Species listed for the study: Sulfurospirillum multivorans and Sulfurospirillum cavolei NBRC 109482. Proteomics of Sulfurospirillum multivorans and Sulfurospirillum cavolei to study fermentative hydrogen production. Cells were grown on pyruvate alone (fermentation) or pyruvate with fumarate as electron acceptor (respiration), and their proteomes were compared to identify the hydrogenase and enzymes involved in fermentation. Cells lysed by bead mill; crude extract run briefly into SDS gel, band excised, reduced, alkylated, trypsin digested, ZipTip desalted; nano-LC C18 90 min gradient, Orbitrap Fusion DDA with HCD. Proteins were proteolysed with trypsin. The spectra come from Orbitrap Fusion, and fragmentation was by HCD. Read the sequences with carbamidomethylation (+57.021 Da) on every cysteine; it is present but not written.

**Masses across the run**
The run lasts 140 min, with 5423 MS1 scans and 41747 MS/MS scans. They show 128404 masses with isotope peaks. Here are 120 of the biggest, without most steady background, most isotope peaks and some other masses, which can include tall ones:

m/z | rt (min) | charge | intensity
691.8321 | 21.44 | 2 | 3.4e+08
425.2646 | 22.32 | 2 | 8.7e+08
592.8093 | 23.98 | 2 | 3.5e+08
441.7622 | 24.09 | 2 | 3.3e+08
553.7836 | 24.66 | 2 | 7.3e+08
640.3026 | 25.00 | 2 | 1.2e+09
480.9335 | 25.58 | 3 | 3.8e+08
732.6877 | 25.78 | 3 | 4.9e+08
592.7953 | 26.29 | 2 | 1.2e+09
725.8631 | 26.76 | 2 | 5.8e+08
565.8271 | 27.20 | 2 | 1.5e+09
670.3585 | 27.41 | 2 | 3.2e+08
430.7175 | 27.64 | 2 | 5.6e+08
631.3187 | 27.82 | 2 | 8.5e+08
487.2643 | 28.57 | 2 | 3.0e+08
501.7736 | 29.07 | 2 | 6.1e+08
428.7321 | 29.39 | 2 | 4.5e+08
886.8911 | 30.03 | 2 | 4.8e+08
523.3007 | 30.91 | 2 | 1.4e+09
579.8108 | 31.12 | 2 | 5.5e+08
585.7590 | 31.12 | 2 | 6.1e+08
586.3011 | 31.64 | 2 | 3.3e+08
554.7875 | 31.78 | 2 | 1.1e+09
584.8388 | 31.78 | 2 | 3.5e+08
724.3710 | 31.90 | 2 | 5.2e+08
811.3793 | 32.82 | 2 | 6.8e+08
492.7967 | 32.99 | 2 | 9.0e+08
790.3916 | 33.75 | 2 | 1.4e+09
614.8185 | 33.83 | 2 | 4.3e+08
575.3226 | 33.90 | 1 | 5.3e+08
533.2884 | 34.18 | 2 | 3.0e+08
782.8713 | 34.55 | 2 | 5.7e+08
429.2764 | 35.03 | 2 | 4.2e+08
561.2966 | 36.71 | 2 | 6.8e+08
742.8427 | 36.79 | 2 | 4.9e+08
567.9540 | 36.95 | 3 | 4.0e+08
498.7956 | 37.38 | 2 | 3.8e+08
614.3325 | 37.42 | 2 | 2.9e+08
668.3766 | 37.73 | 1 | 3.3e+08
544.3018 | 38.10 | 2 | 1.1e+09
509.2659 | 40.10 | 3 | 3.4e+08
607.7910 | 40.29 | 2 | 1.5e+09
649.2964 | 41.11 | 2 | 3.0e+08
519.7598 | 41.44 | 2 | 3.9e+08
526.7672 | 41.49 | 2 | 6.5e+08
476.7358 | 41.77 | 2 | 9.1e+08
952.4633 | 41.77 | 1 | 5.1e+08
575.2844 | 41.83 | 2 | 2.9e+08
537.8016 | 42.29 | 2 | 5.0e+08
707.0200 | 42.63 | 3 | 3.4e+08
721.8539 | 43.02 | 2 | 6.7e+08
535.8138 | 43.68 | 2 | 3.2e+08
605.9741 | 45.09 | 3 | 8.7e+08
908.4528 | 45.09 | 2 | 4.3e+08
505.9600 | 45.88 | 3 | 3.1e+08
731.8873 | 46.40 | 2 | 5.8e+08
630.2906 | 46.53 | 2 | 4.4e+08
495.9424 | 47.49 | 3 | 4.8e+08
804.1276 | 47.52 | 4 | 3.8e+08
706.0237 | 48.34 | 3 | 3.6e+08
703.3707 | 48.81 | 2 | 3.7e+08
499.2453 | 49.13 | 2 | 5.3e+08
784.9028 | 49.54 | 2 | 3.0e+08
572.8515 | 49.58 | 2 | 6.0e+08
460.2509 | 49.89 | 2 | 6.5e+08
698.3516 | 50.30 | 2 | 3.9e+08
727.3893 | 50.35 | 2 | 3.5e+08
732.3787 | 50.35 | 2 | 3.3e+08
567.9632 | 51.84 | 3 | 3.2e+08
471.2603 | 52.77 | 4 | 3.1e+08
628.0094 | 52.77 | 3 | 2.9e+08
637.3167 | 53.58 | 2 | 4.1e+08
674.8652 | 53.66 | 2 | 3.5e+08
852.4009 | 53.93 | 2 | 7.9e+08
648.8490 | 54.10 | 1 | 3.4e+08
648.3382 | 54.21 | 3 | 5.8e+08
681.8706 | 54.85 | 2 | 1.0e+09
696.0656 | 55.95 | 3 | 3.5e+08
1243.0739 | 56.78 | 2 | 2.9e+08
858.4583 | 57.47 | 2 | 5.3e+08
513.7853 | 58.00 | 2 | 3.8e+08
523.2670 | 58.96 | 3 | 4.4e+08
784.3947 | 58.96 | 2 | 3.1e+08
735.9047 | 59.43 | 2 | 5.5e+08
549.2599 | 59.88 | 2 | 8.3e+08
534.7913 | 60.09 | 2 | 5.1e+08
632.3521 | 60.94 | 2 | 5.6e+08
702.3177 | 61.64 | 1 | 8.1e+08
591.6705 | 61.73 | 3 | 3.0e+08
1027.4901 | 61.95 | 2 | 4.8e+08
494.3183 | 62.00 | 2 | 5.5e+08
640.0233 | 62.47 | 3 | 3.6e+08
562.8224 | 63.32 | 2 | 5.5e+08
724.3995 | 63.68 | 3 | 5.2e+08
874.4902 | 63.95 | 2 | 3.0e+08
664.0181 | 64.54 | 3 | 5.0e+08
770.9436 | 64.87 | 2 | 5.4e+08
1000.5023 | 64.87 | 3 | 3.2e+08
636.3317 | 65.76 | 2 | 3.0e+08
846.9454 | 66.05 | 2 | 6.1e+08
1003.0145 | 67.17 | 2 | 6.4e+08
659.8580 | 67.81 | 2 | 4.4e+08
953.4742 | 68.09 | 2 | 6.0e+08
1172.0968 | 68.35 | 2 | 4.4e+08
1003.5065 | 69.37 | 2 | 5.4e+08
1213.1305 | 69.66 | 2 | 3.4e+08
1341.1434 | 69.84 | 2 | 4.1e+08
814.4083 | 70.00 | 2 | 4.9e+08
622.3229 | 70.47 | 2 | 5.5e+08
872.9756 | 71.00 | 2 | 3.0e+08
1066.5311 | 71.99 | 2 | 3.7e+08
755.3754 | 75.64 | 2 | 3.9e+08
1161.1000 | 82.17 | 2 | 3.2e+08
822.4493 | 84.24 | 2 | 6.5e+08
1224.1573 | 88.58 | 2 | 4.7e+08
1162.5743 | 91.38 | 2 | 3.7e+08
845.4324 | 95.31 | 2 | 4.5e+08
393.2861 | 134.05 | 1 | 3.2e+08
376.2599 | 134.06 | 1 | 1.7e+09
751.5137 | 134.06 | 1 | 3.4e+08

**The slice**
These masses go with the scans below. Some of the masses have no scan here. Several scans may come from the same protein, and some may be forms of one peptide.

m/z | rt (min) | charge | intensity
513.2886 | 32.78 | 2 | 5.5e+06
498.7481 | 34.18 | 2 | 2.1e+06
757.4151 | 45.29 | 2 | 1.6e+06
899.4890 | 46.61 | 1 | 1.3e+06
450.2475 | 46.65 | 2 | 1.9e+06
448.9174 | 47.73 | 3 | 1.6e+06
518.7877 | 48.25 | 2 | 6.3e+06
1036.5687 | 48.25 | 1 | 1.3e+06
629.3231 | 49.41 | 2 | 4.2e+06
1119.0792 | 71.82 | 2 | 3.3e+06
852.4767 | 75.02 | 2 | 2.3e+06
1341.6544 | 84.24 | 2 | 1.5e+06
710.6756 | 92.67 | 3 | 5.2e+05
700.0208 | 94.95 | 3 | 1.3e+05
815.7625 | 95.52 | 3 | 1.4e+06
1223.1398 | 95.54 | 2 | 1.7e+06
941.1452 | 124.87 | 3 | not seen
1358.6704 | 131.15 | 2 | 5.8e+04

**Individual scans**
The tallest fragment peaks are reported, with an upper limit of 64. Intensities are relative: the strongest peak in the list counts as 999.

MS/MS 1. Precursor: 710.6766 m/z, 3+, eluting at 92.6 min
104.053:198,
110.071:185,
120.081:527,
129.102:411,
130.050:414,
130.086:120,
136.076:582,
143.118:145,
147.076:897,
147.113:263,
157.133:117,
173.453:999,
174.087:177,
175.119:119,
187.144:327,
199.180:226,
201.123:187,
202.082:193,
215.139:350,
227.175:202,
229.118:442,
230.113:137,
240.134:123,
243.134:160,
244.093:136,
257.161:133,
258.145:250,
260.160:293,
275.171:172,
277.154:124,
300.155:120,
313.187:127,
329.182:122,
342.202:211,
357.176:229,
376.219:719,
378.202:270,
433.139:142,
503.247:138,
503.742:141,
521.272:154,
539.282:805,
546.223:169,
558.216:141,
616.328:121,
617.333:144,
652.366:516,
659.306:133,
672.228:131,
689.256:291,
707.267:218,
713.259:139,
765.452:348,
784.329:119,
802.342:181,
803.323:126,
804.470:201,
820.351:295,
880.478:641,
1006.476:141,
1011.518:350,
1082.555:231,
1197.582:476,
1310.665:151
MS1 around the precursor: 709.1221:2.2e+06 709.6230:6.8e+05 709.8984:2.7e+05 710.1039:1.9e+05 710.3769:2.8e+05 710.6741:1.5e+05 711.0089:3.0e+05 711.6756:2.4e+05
Call: NSTDASMIIDAMDLLYTQK [very strong]
Peak identities:
539.282	y(4)
376.219	y(3)
880.478	y(7)
136.076	Y immonium
652.366	y(5)
1197.582	y(10)
229.118	internal-ID
129.102	y(1)-H2O
1011.518	y(8)
765.452	y(6)
820.351	b(8)
689.256	b(7)-H2O
378.202	internal-LYT
147.113	y(1)
258.145	y(2)-NH3
1082.555	y(9)
199.180	internal-II-CO
707.267	b(7)
342.202	internal-IID
227.175	internal-II
104.053	M immonium
202.082	b(2)
201.123	internal-ID-CO
802.342	b(8)-H2O
174.087	a(2)
275.171	y(2)
521.272	y(4)-H2O
1310.665	y(11)
433.139	internal-DAMD
558.216	b(6)-H2O
230.113	internal-TQ
257.161	y(2)-H2O
803.323	b(8)-NH3
277.154	internal-LY
300.155	internal-IDA
130.086	y(1)-NH3

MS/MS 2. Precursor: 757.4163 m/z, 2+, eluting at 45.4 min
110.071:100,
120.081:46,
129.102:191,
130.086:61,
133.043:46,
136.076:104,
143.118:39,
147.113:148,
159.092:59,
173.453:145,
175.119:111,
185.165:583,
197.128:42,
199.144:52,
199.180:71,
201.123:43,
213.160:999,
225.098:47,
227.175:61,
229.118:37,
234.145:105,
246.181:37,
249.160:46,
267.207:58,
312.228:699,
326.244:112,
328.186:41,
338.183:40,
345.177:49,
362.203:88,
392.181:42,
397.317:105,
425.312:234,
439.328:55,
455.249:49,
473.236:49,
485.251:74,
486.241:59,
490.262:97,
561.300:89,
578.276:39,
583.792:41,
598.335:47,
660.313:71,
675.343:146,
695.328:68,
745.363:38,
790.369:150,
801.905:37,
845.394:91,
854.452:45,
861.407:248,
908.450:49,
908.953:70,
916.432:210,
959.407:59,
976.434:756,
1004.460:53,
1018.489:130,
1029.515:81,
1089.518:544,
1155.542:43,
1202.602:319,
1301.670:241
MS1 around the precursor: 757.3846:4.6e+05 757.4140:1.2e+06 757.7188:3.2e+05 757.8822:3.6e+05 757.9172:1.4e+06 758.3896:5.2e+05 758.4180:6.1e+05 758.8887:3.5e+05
Call: IVVLIDADNAQQSK [very strong]
Peak identities:
213.160	b(2)
976.434	y(9)
312.228	b(3)
185.165	a(2)
1089.518	y(10)
1202.602	y(11)
861.407	y(8)
1301.670	y(12)
425.312	b(4)
129.102	y(1)-H2O
790.369	y(7)
147.113	y(1)
675.343	y(6)
326.244	internal-VLI
397.317	a(4)
234.145	y(2)
490.262	y(4)
561.300	y(5)
362.203	y(3)
199.180	internal-LI-CO
130.086	y(1)-NH3
227.175	internal-LI
959.407	y(9)-NH3
199.144	internal-VV
473.236	y(4)-NH3
345.177	y(3)-NH3
201.123	internal-ID-CO
229.118	internal-ID

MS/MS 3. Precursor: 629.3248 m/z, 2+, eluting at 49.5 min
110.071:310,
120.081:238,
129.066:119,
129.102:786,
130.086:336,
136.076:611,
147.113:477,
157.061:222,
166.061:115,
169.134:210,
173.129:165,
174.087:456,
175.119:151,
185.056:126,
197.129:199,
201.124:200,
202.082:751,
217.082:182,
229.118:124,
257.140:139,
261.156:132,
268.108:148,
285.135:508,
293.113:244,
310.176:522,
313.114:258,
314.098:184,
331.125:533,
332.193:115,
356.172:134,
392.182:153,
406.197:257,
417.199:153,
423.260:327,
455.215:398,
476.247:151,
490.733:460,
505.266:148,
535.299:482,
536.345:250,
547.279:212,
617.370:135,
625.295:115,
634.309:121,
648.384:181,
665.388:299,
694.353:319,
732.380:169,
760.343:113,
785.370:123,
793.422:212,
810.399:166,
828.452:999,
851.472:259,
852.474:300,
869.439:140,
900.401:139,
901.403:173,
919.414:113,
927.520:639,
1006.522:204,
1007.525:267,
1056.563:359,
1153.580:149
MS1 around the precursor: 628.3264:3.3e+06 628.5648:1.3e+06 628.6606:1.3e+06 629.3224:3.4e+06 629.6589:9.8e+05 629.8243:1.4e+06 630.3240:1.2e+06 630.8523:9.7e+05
Call: NSEVYEIIYK [very strong]
Peak identities:
828.452	y(6)
129.102	y(1)-H2O
202.082	b(2)
927.520	y(7)
136.076	Y immonium
331.125	b(3)
310.176	y(2)
147.113	y(1)
174.087	a(2)
1056.563	y(8)
130.086	y(1)-NH3
423.260	y(3)
665.388	y(5)
313.114	b(3)-H2O
406.197	internal-YEI
536.345	y(4)
293.113	internal-YE
201.124	internal-EV-CO
314.098	b(3)-NH3
217.082	internal-SE
392.182	internal-EVY
505.266	internal-VYEI
185.056	b(2)-NH3
229.118	internal-EV

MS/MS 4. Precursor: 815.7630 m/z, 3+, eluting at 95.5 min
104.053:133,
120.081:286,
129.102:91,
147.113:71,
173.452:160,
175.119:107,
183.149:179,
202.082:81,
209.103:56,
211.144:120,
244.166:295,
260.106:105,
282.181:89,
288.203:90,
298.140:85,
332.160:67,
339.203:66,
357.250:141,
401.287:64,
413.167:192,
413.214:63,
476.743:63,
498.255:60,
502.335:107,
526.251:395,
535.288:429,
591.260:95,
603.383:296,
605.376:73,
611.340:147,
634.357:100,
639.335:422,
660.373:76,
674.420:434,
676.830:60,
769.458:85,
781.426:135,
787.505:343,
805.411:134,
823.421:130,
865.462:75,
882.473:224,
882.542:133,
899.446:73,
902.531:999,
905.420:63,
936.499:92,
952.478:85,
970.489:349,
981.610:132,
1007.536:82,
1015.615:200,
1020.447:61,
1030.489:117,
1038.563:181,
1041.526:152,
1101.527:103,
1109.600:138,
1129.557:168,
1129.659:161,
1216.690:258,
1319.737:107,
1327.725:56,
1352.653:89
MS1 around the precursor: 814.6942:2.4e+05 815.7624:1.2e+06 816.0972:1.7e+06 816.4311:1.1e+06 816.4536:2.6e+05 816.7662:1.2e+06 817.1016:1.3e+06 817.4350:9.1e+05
Call: IPEADIPSFMQSNIDLATTILR [very strong]
Peak identities:
902.531	y(8)
674.420	y(6)
639.335	b(6)
526.251	b(5)
970.489	b(9)
787.505	y(7)
603.383	y(5)
120.081	F immonium
1216.690	y(11)
1015.615	y(9)
413.167	internal-PEAD
183.149	a(2)
1129.659	y(10)
611.340	a(6)
805.411	b(8)-H2O
104.053	M immonium
823.421	b(8)
211.144	b(2)
502.335	y(4)
175.119	y(1)
260.106	internal-MQ
1101.527	b(10)
591.260	internal-PSFMQ
288.203	y(2)
298.140	internal-PEA
952.478	b(9)-H2O
202.082	internal-SN
332.160	internal-PSF
401.287	y(3)
498.255	a(5)
1327.725	y(12)-NH3

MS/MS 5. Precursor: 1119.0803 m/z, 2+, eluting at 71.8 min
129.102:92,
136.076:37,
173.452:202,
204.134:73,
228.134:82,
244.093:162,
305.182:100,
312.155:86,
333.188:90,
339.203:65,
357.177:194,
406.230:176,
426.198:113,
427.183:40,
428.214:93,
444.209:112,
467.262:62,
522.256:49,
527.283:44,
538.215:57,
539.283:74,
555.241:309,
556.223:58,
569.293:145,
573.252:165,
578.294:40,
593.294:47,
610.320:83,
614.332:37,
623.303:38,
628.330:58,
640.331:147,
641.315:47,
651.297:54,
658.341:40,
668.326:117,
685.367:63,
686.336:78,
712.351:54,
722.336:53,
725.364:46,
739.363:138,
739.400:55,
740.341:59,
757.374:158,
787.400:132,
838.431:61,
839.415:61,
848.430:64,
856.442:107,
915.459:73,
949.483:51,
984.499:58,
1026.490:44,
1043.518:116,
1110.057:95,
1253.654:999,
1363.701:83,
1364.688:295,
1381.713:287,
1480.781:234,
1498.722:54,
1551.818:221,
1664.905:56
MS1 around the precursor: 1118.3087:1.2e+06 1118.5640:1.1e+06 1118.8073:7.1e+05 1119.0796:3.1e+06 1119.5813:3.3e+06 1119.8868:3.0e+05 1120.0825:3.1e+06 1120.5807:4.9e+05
Call: ESLNELAVQPIQQFAYTTGK [very strong]
Peak identities:
1253.654	y(11)
555.241	b(5)-H2O
1364.688	y(12)-NH3
1381.713	y(12)
1480.781	y(13)
1551.818	y(14)
357.177	internal-LNE
406.230	y(4)
573.252	b(5)
244.093	internal-NE
757.374	b(7)
640.331	y(6)
569.293	y(5)
739.363	b(7)-H2O
787.400	y(7)
668.326	b(6)-H2O
1043.518	y(9)
426.198	b(4)-H2O
444.209	b(4)
856.442	b(8)
305.182	y(3)
428.214	internal-NELA
129.102	y(1)-H2O
312.155	b(3)-H2O
1363.701	y(12)-H2O
228.134	internal-LN
686.336	b(6)
204.134	y(2)
915.459	y(8)
339.203	internal-QPI
685.367	internal-PIQQFA
467.262	internal-QPIQ
838.431	b(8)-H2O
839.415	b(8)-NH3
740.341	b(7)-NH3
556.223	b(5)-NH3
984.499	b(9)
1664.905	y(15)
1026.490	y(9)-NH3
427.183	b(4)-NH3
658.341	a(6)
623.303	y(6)-NH3
614.332	internal-PIQQF
136.076	Y immonium

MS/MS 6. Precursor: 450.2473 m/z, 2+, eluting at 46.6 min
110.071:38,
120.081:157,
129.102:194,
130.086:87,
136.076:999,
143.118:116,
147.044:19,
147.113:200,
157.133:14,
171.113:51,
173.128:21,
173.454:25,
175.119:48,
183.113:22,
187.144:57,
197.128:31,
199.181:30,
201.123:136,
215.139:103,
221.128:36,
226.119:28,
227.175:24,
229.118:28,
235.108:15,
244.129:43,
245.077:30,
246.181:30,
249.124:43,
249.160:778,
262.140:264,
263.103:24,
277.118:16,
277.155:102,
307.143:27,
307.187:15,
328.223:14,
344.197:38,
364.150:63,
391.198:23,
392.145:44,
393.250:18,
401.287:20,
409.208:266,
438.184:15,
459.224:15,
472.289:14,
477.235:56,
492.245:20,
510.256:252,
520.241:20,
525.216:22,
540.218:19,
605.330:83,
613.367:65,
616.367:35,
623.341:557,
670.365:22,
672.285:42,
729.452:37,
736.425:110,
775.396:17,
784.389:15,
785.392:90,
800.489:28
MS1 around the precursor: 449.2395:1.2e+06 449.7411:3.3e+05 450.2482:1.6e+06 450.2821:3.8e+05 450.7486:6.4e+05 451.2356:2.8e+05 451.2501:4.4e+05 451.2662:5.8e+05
Call: YILTFDK [very strong]
Peak identities:
136.076	Y immonium
249.160	a(2)
623.341	y(5)
409.208	y(3)
262.140	y(2)
510.256	y(4)
147.113	y(1)
129.102	y(1)-H2O
120.081	F immonium
736.425	y(6)
215.139	internal-LT
277.155	b(2)
130.086	y(1)-NH3
605.330	y(5)-H2O
364.150	internal-TFD
187.144	internal-LT-CO
477.235	internal-LTFD
244.129	y(2)-H2O
249.124	internal-TF
221.128	internal-TF-CO
197.128	internal-LT-H2O
199.181	internal-IL-CO
263.103	internal-FD
227.175	internal-IL
391.198	y(3)-H2O
492.245	y(4)-H2O
235.108	internal-FD-CO
328.223	internal-ILT

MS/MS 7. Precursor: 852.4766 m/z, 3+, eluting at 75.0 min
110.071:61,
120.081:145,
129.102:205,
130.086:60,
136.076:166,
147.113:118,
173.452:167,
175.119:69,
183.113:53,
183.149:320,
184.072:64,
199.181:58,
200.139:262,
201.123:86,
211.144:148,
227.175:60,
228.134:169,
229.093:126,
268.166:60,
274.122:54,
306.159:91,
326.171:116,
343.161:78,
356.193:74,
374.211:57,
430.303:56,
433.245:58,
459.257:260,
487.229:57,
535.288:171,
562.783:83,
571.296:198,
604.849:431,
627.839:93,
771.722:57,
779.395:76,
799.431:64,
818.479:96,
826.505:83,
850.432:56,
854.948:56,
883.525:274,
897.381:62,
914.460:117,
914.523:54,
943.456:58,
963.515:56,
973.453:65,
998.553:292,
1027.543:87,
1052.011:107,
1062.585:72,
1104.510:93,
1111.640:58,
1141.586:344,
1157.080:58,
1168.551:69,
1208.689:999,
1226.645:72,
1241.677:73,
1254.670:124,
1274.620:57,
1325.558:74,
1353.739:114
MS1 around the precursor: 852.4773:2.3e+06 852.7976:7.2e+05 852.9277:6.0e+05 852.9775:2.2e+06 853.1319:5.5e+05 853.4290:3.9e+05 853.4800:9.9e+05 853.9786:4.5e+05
Call: unassigned

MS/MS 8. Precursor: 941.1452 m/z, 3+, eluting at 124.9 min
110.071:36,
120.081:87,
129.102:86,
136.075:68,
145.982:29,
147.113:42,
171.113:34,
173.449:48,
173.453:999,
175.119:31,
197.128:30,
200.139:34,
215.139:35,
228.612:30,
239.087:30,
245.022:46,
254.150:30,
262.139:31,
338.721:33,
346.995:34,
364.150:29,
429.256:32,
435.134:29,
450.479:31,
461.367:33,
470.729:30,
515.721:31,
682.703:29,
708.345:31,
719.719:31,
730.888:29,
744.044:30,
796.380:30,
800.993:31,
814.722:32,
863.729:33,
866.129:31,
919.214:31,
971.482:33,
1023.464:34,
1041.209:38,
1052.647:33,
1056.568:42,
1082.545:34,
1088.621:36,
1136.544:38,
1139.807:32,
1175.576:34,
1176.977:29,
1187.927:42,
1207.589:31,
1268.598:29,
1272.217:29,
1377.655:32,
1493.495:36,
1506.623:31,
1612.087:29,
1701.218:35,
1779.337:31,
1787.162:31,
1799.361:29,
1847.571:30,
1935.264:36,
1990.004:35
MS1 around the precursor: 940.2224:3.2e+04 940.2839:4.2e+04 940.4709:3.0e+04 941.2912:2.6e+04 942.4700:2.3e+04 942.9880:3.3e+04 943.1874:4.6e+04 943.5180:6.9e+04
Call: not identified

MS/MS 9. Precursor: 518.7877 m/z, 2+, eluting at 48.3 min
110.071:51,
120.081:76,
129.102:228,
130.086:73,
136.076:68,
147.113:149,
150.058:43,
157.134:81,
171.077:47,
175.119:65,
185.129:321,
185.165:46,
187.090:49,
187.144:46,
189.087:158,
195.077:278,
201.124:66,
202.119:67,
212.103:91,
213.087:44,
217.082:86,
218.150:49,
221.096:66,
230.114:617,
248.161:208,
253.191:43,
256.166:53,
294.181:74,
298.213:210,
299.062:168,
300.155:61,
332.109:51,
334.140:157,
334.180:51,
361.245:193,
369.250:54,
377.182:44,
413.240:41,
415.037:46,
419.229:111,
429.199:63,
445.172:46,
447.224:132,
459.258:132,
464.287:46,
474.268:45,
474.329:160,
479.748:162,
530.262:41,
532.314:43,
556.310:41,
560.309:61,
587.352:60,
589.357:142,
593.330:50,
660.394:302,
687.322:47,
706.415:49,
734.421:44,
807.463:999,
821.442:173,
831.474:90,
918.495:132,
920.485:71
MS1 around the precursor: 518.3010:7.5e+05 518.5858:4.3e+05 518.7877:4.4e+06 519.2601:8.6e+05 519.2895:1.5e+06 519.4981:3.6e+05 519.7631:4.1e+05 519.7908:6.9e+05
Call: TQFADILTK [very strong]
Peak identities:
807.463	y(7)
230.114	b(2)
660.394	y(6)
129.102	y(1)-H2O
248.161	y(2)
361.245	y(3)
474.329	y(4)
334.140	internal-FAD
147.113	y(1)
589.357	y(5)
447.224	internal-FADI
459.258	y(8)-H2O++
918.495	y(8)-NH3
212.103	b(2)-H2O
120.081	F immonium
130.086	y(1)-NH3
202.119	a(2)
300.155	internal-ADI
213.087	b(2)-NH3
377.182	b(3)
413.240	internal-ADIL

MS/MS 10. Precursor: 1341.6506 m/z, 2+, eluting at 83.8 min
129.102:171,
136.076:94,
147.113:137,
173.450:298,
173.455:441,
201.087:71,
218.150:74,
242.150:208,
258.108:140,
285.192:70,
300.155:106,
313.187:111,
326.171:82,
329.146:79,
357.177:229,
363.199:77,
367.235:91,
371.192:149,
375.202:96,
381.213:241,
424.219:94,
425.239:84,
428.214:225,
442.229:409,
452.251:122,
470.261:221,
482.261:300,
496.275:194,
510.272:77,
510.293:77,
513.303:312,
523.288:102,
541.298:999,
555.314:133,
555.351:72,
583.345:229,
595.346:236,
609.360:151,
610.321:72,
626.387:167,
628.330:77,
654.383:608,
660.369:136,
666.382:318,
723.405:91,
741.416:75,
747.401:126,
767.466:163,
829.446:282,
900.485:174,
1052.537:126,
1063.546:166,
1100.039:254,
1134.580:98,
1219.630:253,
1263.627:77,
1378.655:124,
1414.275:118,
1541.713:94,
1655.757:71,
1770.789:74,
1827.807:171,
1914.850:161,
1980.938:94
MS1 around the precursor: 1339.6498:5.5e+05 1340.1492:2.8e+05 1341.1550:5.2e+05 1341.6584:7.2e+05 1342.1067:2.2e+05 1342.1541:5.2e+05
Call: unidentified
A peptide near this m/z would explain some peaks: ALGAEVILSGDNYDEAYAYALTYAK, 2+, precursor 1341.14. Ions: y(1) 147.113, y(2) 218.150, b(3) 242.150, b(4) 313.187, y(3) 381.213, b(5) 442.229, y(4) 482.261, b(6) 541.298, y(5) 595.346, b(7) 654.383, y(6) 666.382, b(8) 767.466, y(7) 829.446, y(8) 900.485, y(9) 1063.546, y(10) 1134.580, y(11) 1263.627, y(12) 1378.655, y(13) 1541.713, y(14) 1655.757, y(15) 1770.789, y(16) 1827.807, y(17) 1914.850

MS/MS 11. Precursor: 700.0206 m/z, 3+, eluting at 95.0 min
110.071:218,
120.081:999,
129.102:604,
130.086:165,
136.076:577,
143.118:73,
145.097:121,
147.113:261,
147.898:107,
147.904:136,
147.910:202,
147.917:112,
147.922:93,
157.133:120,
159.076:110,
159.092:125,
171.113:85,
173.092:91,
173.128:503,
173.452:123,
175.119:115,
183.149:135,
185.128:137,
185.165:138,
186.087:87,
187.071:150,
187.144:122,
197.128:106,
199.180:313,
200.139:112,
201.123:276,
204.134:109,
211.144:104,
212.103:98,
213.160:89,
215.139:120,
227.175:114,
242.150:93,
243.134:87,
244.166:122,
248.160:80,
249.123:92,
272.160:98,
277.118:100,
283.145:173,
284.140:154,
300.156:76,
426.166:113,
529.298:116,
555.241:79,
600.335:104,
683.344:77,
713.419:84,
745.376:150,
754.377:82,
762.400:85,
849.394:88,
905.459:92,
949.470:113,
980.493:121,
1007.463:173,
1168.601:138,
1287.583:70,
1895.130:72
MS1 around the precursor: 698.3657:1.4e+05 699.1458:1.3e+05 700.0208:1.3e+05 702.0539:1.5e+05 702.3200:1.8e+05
Call: no peptide assigned

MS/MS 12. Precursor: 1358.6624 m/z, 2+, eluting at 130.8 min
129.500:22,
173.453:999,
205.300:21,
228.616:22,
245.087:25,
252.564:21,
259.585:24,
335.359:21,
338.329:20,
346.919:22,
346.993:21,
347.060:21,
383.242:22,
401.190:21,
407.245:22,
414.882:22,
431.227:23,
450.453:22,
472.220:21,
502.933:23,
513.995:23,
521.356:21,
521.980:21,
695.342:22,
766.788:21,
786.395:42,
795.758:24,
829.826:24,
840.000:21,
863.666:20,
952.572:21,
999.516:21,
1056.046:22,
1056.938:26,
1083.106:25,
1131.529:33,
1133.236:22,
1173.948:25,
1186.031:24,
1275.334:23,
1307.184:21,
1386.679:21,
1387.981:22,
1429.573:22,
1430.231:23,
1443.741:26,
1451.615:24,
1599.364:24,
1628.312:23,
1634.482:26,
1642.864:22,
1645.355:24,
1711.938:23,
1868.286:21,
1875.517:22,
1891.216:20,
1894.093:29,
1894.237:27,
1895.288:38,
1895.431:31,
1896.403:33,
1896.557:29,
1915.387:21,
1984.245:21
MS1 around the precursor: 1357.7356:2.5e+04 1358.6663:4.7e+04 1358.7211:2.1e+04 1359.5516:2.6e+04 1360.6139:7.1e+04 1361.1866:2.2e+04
Call: unknown

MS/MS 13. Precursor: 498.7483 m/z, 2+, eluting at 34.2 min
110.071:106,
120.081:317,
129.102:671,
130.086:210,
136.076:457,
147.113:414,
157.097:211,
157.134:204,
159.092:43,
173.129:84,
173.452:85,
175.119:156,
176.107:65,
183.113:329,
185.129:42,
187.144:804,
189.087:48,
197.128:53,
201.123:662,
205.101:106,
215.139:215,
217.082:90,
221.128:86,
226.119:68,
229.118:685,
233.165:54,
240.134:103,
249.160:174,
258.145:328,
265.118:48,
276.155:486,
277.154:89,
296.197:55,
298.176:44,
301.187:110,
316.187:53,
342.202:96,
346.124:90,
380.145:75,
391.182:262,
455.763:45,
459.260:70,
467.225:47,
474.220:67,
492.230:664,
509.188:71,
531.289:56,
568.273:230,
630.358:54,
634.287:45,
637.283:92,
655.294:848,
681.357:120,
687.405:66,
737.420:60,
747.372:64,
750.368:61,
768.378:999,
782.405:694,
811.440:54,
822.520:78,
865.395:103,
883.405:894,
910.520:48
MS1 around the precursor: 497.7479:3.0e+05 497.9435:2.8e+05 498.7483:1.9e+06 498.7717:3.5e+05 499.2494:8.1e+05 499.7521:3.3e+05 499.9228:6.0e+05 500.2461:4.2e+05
Call: LDLYTDEK [very strong]
Peak identities:
768.378	y(6)
883.405	y(7)
655.294	y(5)
229.118	b(2)
129.102	y(1)-H2O
492.230	y(4)
201.123	a(2)
276.155	y(2)
136.076	Y immonium
147.113	y(1)
258.145	y(2)-H2O
391.182	y(3)
130.086	y(1)-NH3
249.160	internal-LY-CO
865.395	y(7)-H2O
342.202	b(3)
637.283	y(5)-H2O
217.082	internal-TD
346.124	internal-TDE
277.154	internal-LY
380.145	internal-YTD
509.188	internal-YTDE
474.220	y(4)-H2O
750.368	y(6)-H2O
265.118	internal-YT
189.087	internal-TD-CO
Probable second peptide in the scan: TITITYER, 2+, precursor 498.77. Ions: y(1) 175.119, b(2) 215.139, b(3) 316.187, y(3) 467.225, y(4) 568.273, y(5) 681.357, y(6) 782.405

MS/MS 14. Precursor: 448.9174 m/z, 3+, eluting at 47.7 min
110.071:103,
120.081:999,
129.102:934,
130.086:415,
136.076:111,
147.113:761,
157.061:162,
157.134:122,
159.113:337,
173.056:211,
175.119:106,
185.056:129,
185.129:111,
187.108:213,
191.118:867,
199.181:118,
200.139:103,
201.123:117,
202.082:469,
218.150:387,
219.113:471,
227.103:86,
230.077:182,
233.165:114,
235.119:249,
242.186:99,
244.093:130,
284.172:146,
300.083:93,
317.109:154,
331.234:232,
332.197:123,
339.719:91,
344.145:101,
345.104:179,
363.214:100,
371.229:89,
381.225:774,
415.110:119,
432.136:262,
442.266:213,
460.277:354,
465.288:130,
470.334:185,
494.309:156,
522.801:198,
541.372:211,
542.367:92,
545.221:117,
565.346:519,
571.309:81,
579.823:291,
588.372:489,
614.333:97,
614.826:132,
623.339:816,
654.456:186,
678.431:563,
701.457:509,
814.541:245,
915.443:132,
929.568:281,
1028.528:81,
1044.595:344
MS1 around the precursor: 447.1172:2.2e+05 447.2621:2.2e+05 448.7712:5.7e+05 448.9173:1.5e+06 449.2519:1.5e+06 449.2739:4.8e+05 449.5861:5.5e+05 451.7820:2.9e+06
Call: VSNDDLLKELAK [very strong]
Peak identities:
129.102	y(1)-H2O
623.339	y(11)++
147.113	y(1)
701.457	y(6)
588.372	y(5)
130.086	y(1)-NH3
218.150	y(2)
460.277	y(4)
1044.595	y(9)
159.113	a(2)
579.823	y(10)++
929.568	y(8)
432.136	internal-SNDD
814.541	y(7)
331.234	y(3)
187.108	b(2)
442.266	y(4)-H2O
522.801	y(9)++
345.104	internal-NDD
317.109	internal-SND
614.826	y(11)-NH3++
465.288	y(8)++
201.123	y(2)-NH3
200.139	y(2)-H2O
344.145	internal-DDL
614.333	y(11)-H2O++
371.229	internal-LKE
571.309	y(10)-NH3++

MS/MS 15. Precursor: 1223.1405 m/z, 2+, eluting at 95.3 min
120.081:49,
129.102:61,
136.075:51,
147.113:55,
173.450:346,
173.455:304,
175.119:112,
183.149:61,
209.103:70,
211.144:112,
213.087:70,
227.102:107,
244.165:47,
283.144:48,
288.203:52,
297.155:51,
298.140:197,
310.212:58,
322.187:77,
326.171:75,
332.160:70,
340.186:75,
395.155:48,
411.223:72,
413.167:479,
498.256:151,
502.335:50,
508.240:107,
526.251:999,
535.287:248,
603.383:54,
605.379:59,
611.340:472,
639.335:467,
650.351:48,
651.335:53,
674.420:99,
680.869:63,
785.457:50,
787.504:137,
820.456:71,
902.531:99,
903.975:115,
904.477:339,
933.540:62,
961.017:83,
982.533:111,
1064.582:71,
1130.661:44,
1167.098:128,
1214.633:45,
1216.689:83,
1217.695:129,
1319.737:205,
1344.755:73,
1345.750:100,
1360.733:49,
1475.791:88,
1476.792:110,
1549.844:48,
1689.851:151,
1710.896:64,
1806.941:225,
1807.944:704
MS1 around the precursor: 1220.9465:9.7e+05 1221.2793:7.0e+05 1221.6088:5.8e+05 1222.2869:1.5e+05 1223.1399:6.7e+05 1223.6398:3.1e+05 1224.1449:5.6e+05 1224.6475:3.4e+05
Same neutral mass as scan 4, in a different charge state and at about the same time. Shared peaks include scan 4's y(1), y(2), y(4), y(5), y(6), y(7), y(8) and y(11).
Call: IPEADIPSFMQSNIDLATTILR [very strong]
Peak identities:
526.251	b(5)
413.167	internal-PEAD
611.340	a(6)
639.335	b(6)
1806.941	y(16)
298.140	internal-PEA
498.256	a(5)
787.504	y(7)
903.975	y(16)++
211.144	b(2)
175.119	y(1)
1476.792	y(13) isotope
508.240	b(5)-H2O
1345.750	y(12) isotope
674.420	y(6)
902.531	y(8)
1475.791	y(13)
1216.689	y(11)
326.171	internal-DIP
340.186	b(3)
1344.755	y(12)
411.223	b(4)
332.160	internal-PSF
183.149	a(2)
603.383	y(5)
288.203	y(2)
502.335	y(4)
120.081	F immonium
1214.633	precursor-NH3++

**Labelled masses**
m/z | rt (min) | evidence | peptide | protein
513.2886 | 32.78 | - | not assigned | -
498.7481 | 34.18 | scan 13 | LDLYTDEK | Periplasmic phospholipid-binding protein (A0AA86DYW3)
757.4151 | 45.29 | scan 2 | IVVLIDADNAQQSK | LabA-like regulatory protein (A0AA86DXZ2)
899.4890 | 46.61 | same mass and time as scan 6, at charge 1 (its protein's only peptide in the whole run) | YILTFDK | rimM (rests on one peptide)
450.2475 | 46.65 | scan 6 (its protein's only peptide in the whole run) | YILTFDK | rimM (rests on one peptide)
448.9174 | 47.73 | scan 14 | VSNDDLLKELAK | LabA-like regulatory protein (A0AA86DXZ2)
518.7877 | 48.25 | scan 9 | TQFADILTK | Periplasmic phospholipid-binding protein (A0AA86DYW3)
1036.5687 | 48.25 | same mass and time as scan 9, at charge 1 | TQFADILTK | Periplasmic phospholipid-binding protein (A0AA86DYW3)
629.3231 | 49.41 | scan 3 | NSEVYEIIYK | Periplasmic phospholipid-binding protein (A0AA86DYW3)
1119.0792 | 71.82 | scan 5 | ESLNELAVQPIQQFAYTTGK | LabA-like regulatory protein (A0AA86DXZ2)
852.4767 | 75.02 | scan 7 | not assigned | -
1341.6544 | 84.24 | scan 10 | not assigned | -
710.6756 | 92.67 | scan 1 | NSTDASMIIDAMDLLYTQK | LabA-like regulatory protein (A0AA86DXZ2)
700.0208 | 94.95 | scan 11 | not assigned | -
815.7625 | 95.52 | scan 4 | IPEADIPSFMQSNIDLATTILR | Periplasmic phospholipid-binding protein (A0AA86DYW3)
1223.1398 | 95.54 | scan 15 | IPEADIPSFMQSNIDLATTILR | Periplasmic phospholipid-binding protein (A0AA86DYW3)
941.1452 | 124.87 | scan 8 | not assigned | -
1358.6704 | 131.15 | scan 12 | not assigned | -

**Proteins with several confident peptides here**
- Scans 1, 2, 5 and 14: 4 peptides of LabA-like regulatory protein (SMUL_1312, A0AA86DXZ2). These scans cover residues 10-23, 56-94 and 164-175 of its 259 residues.
- Scans 3, 4, 9, 13 and 15: 4 peptides of Periplasmic phospholipid-binding protein (SMUL_0560, A0AA86DYW3). These scans cover residues 21-42, 105-112, 135-144 and 171-179 of its 198 residues.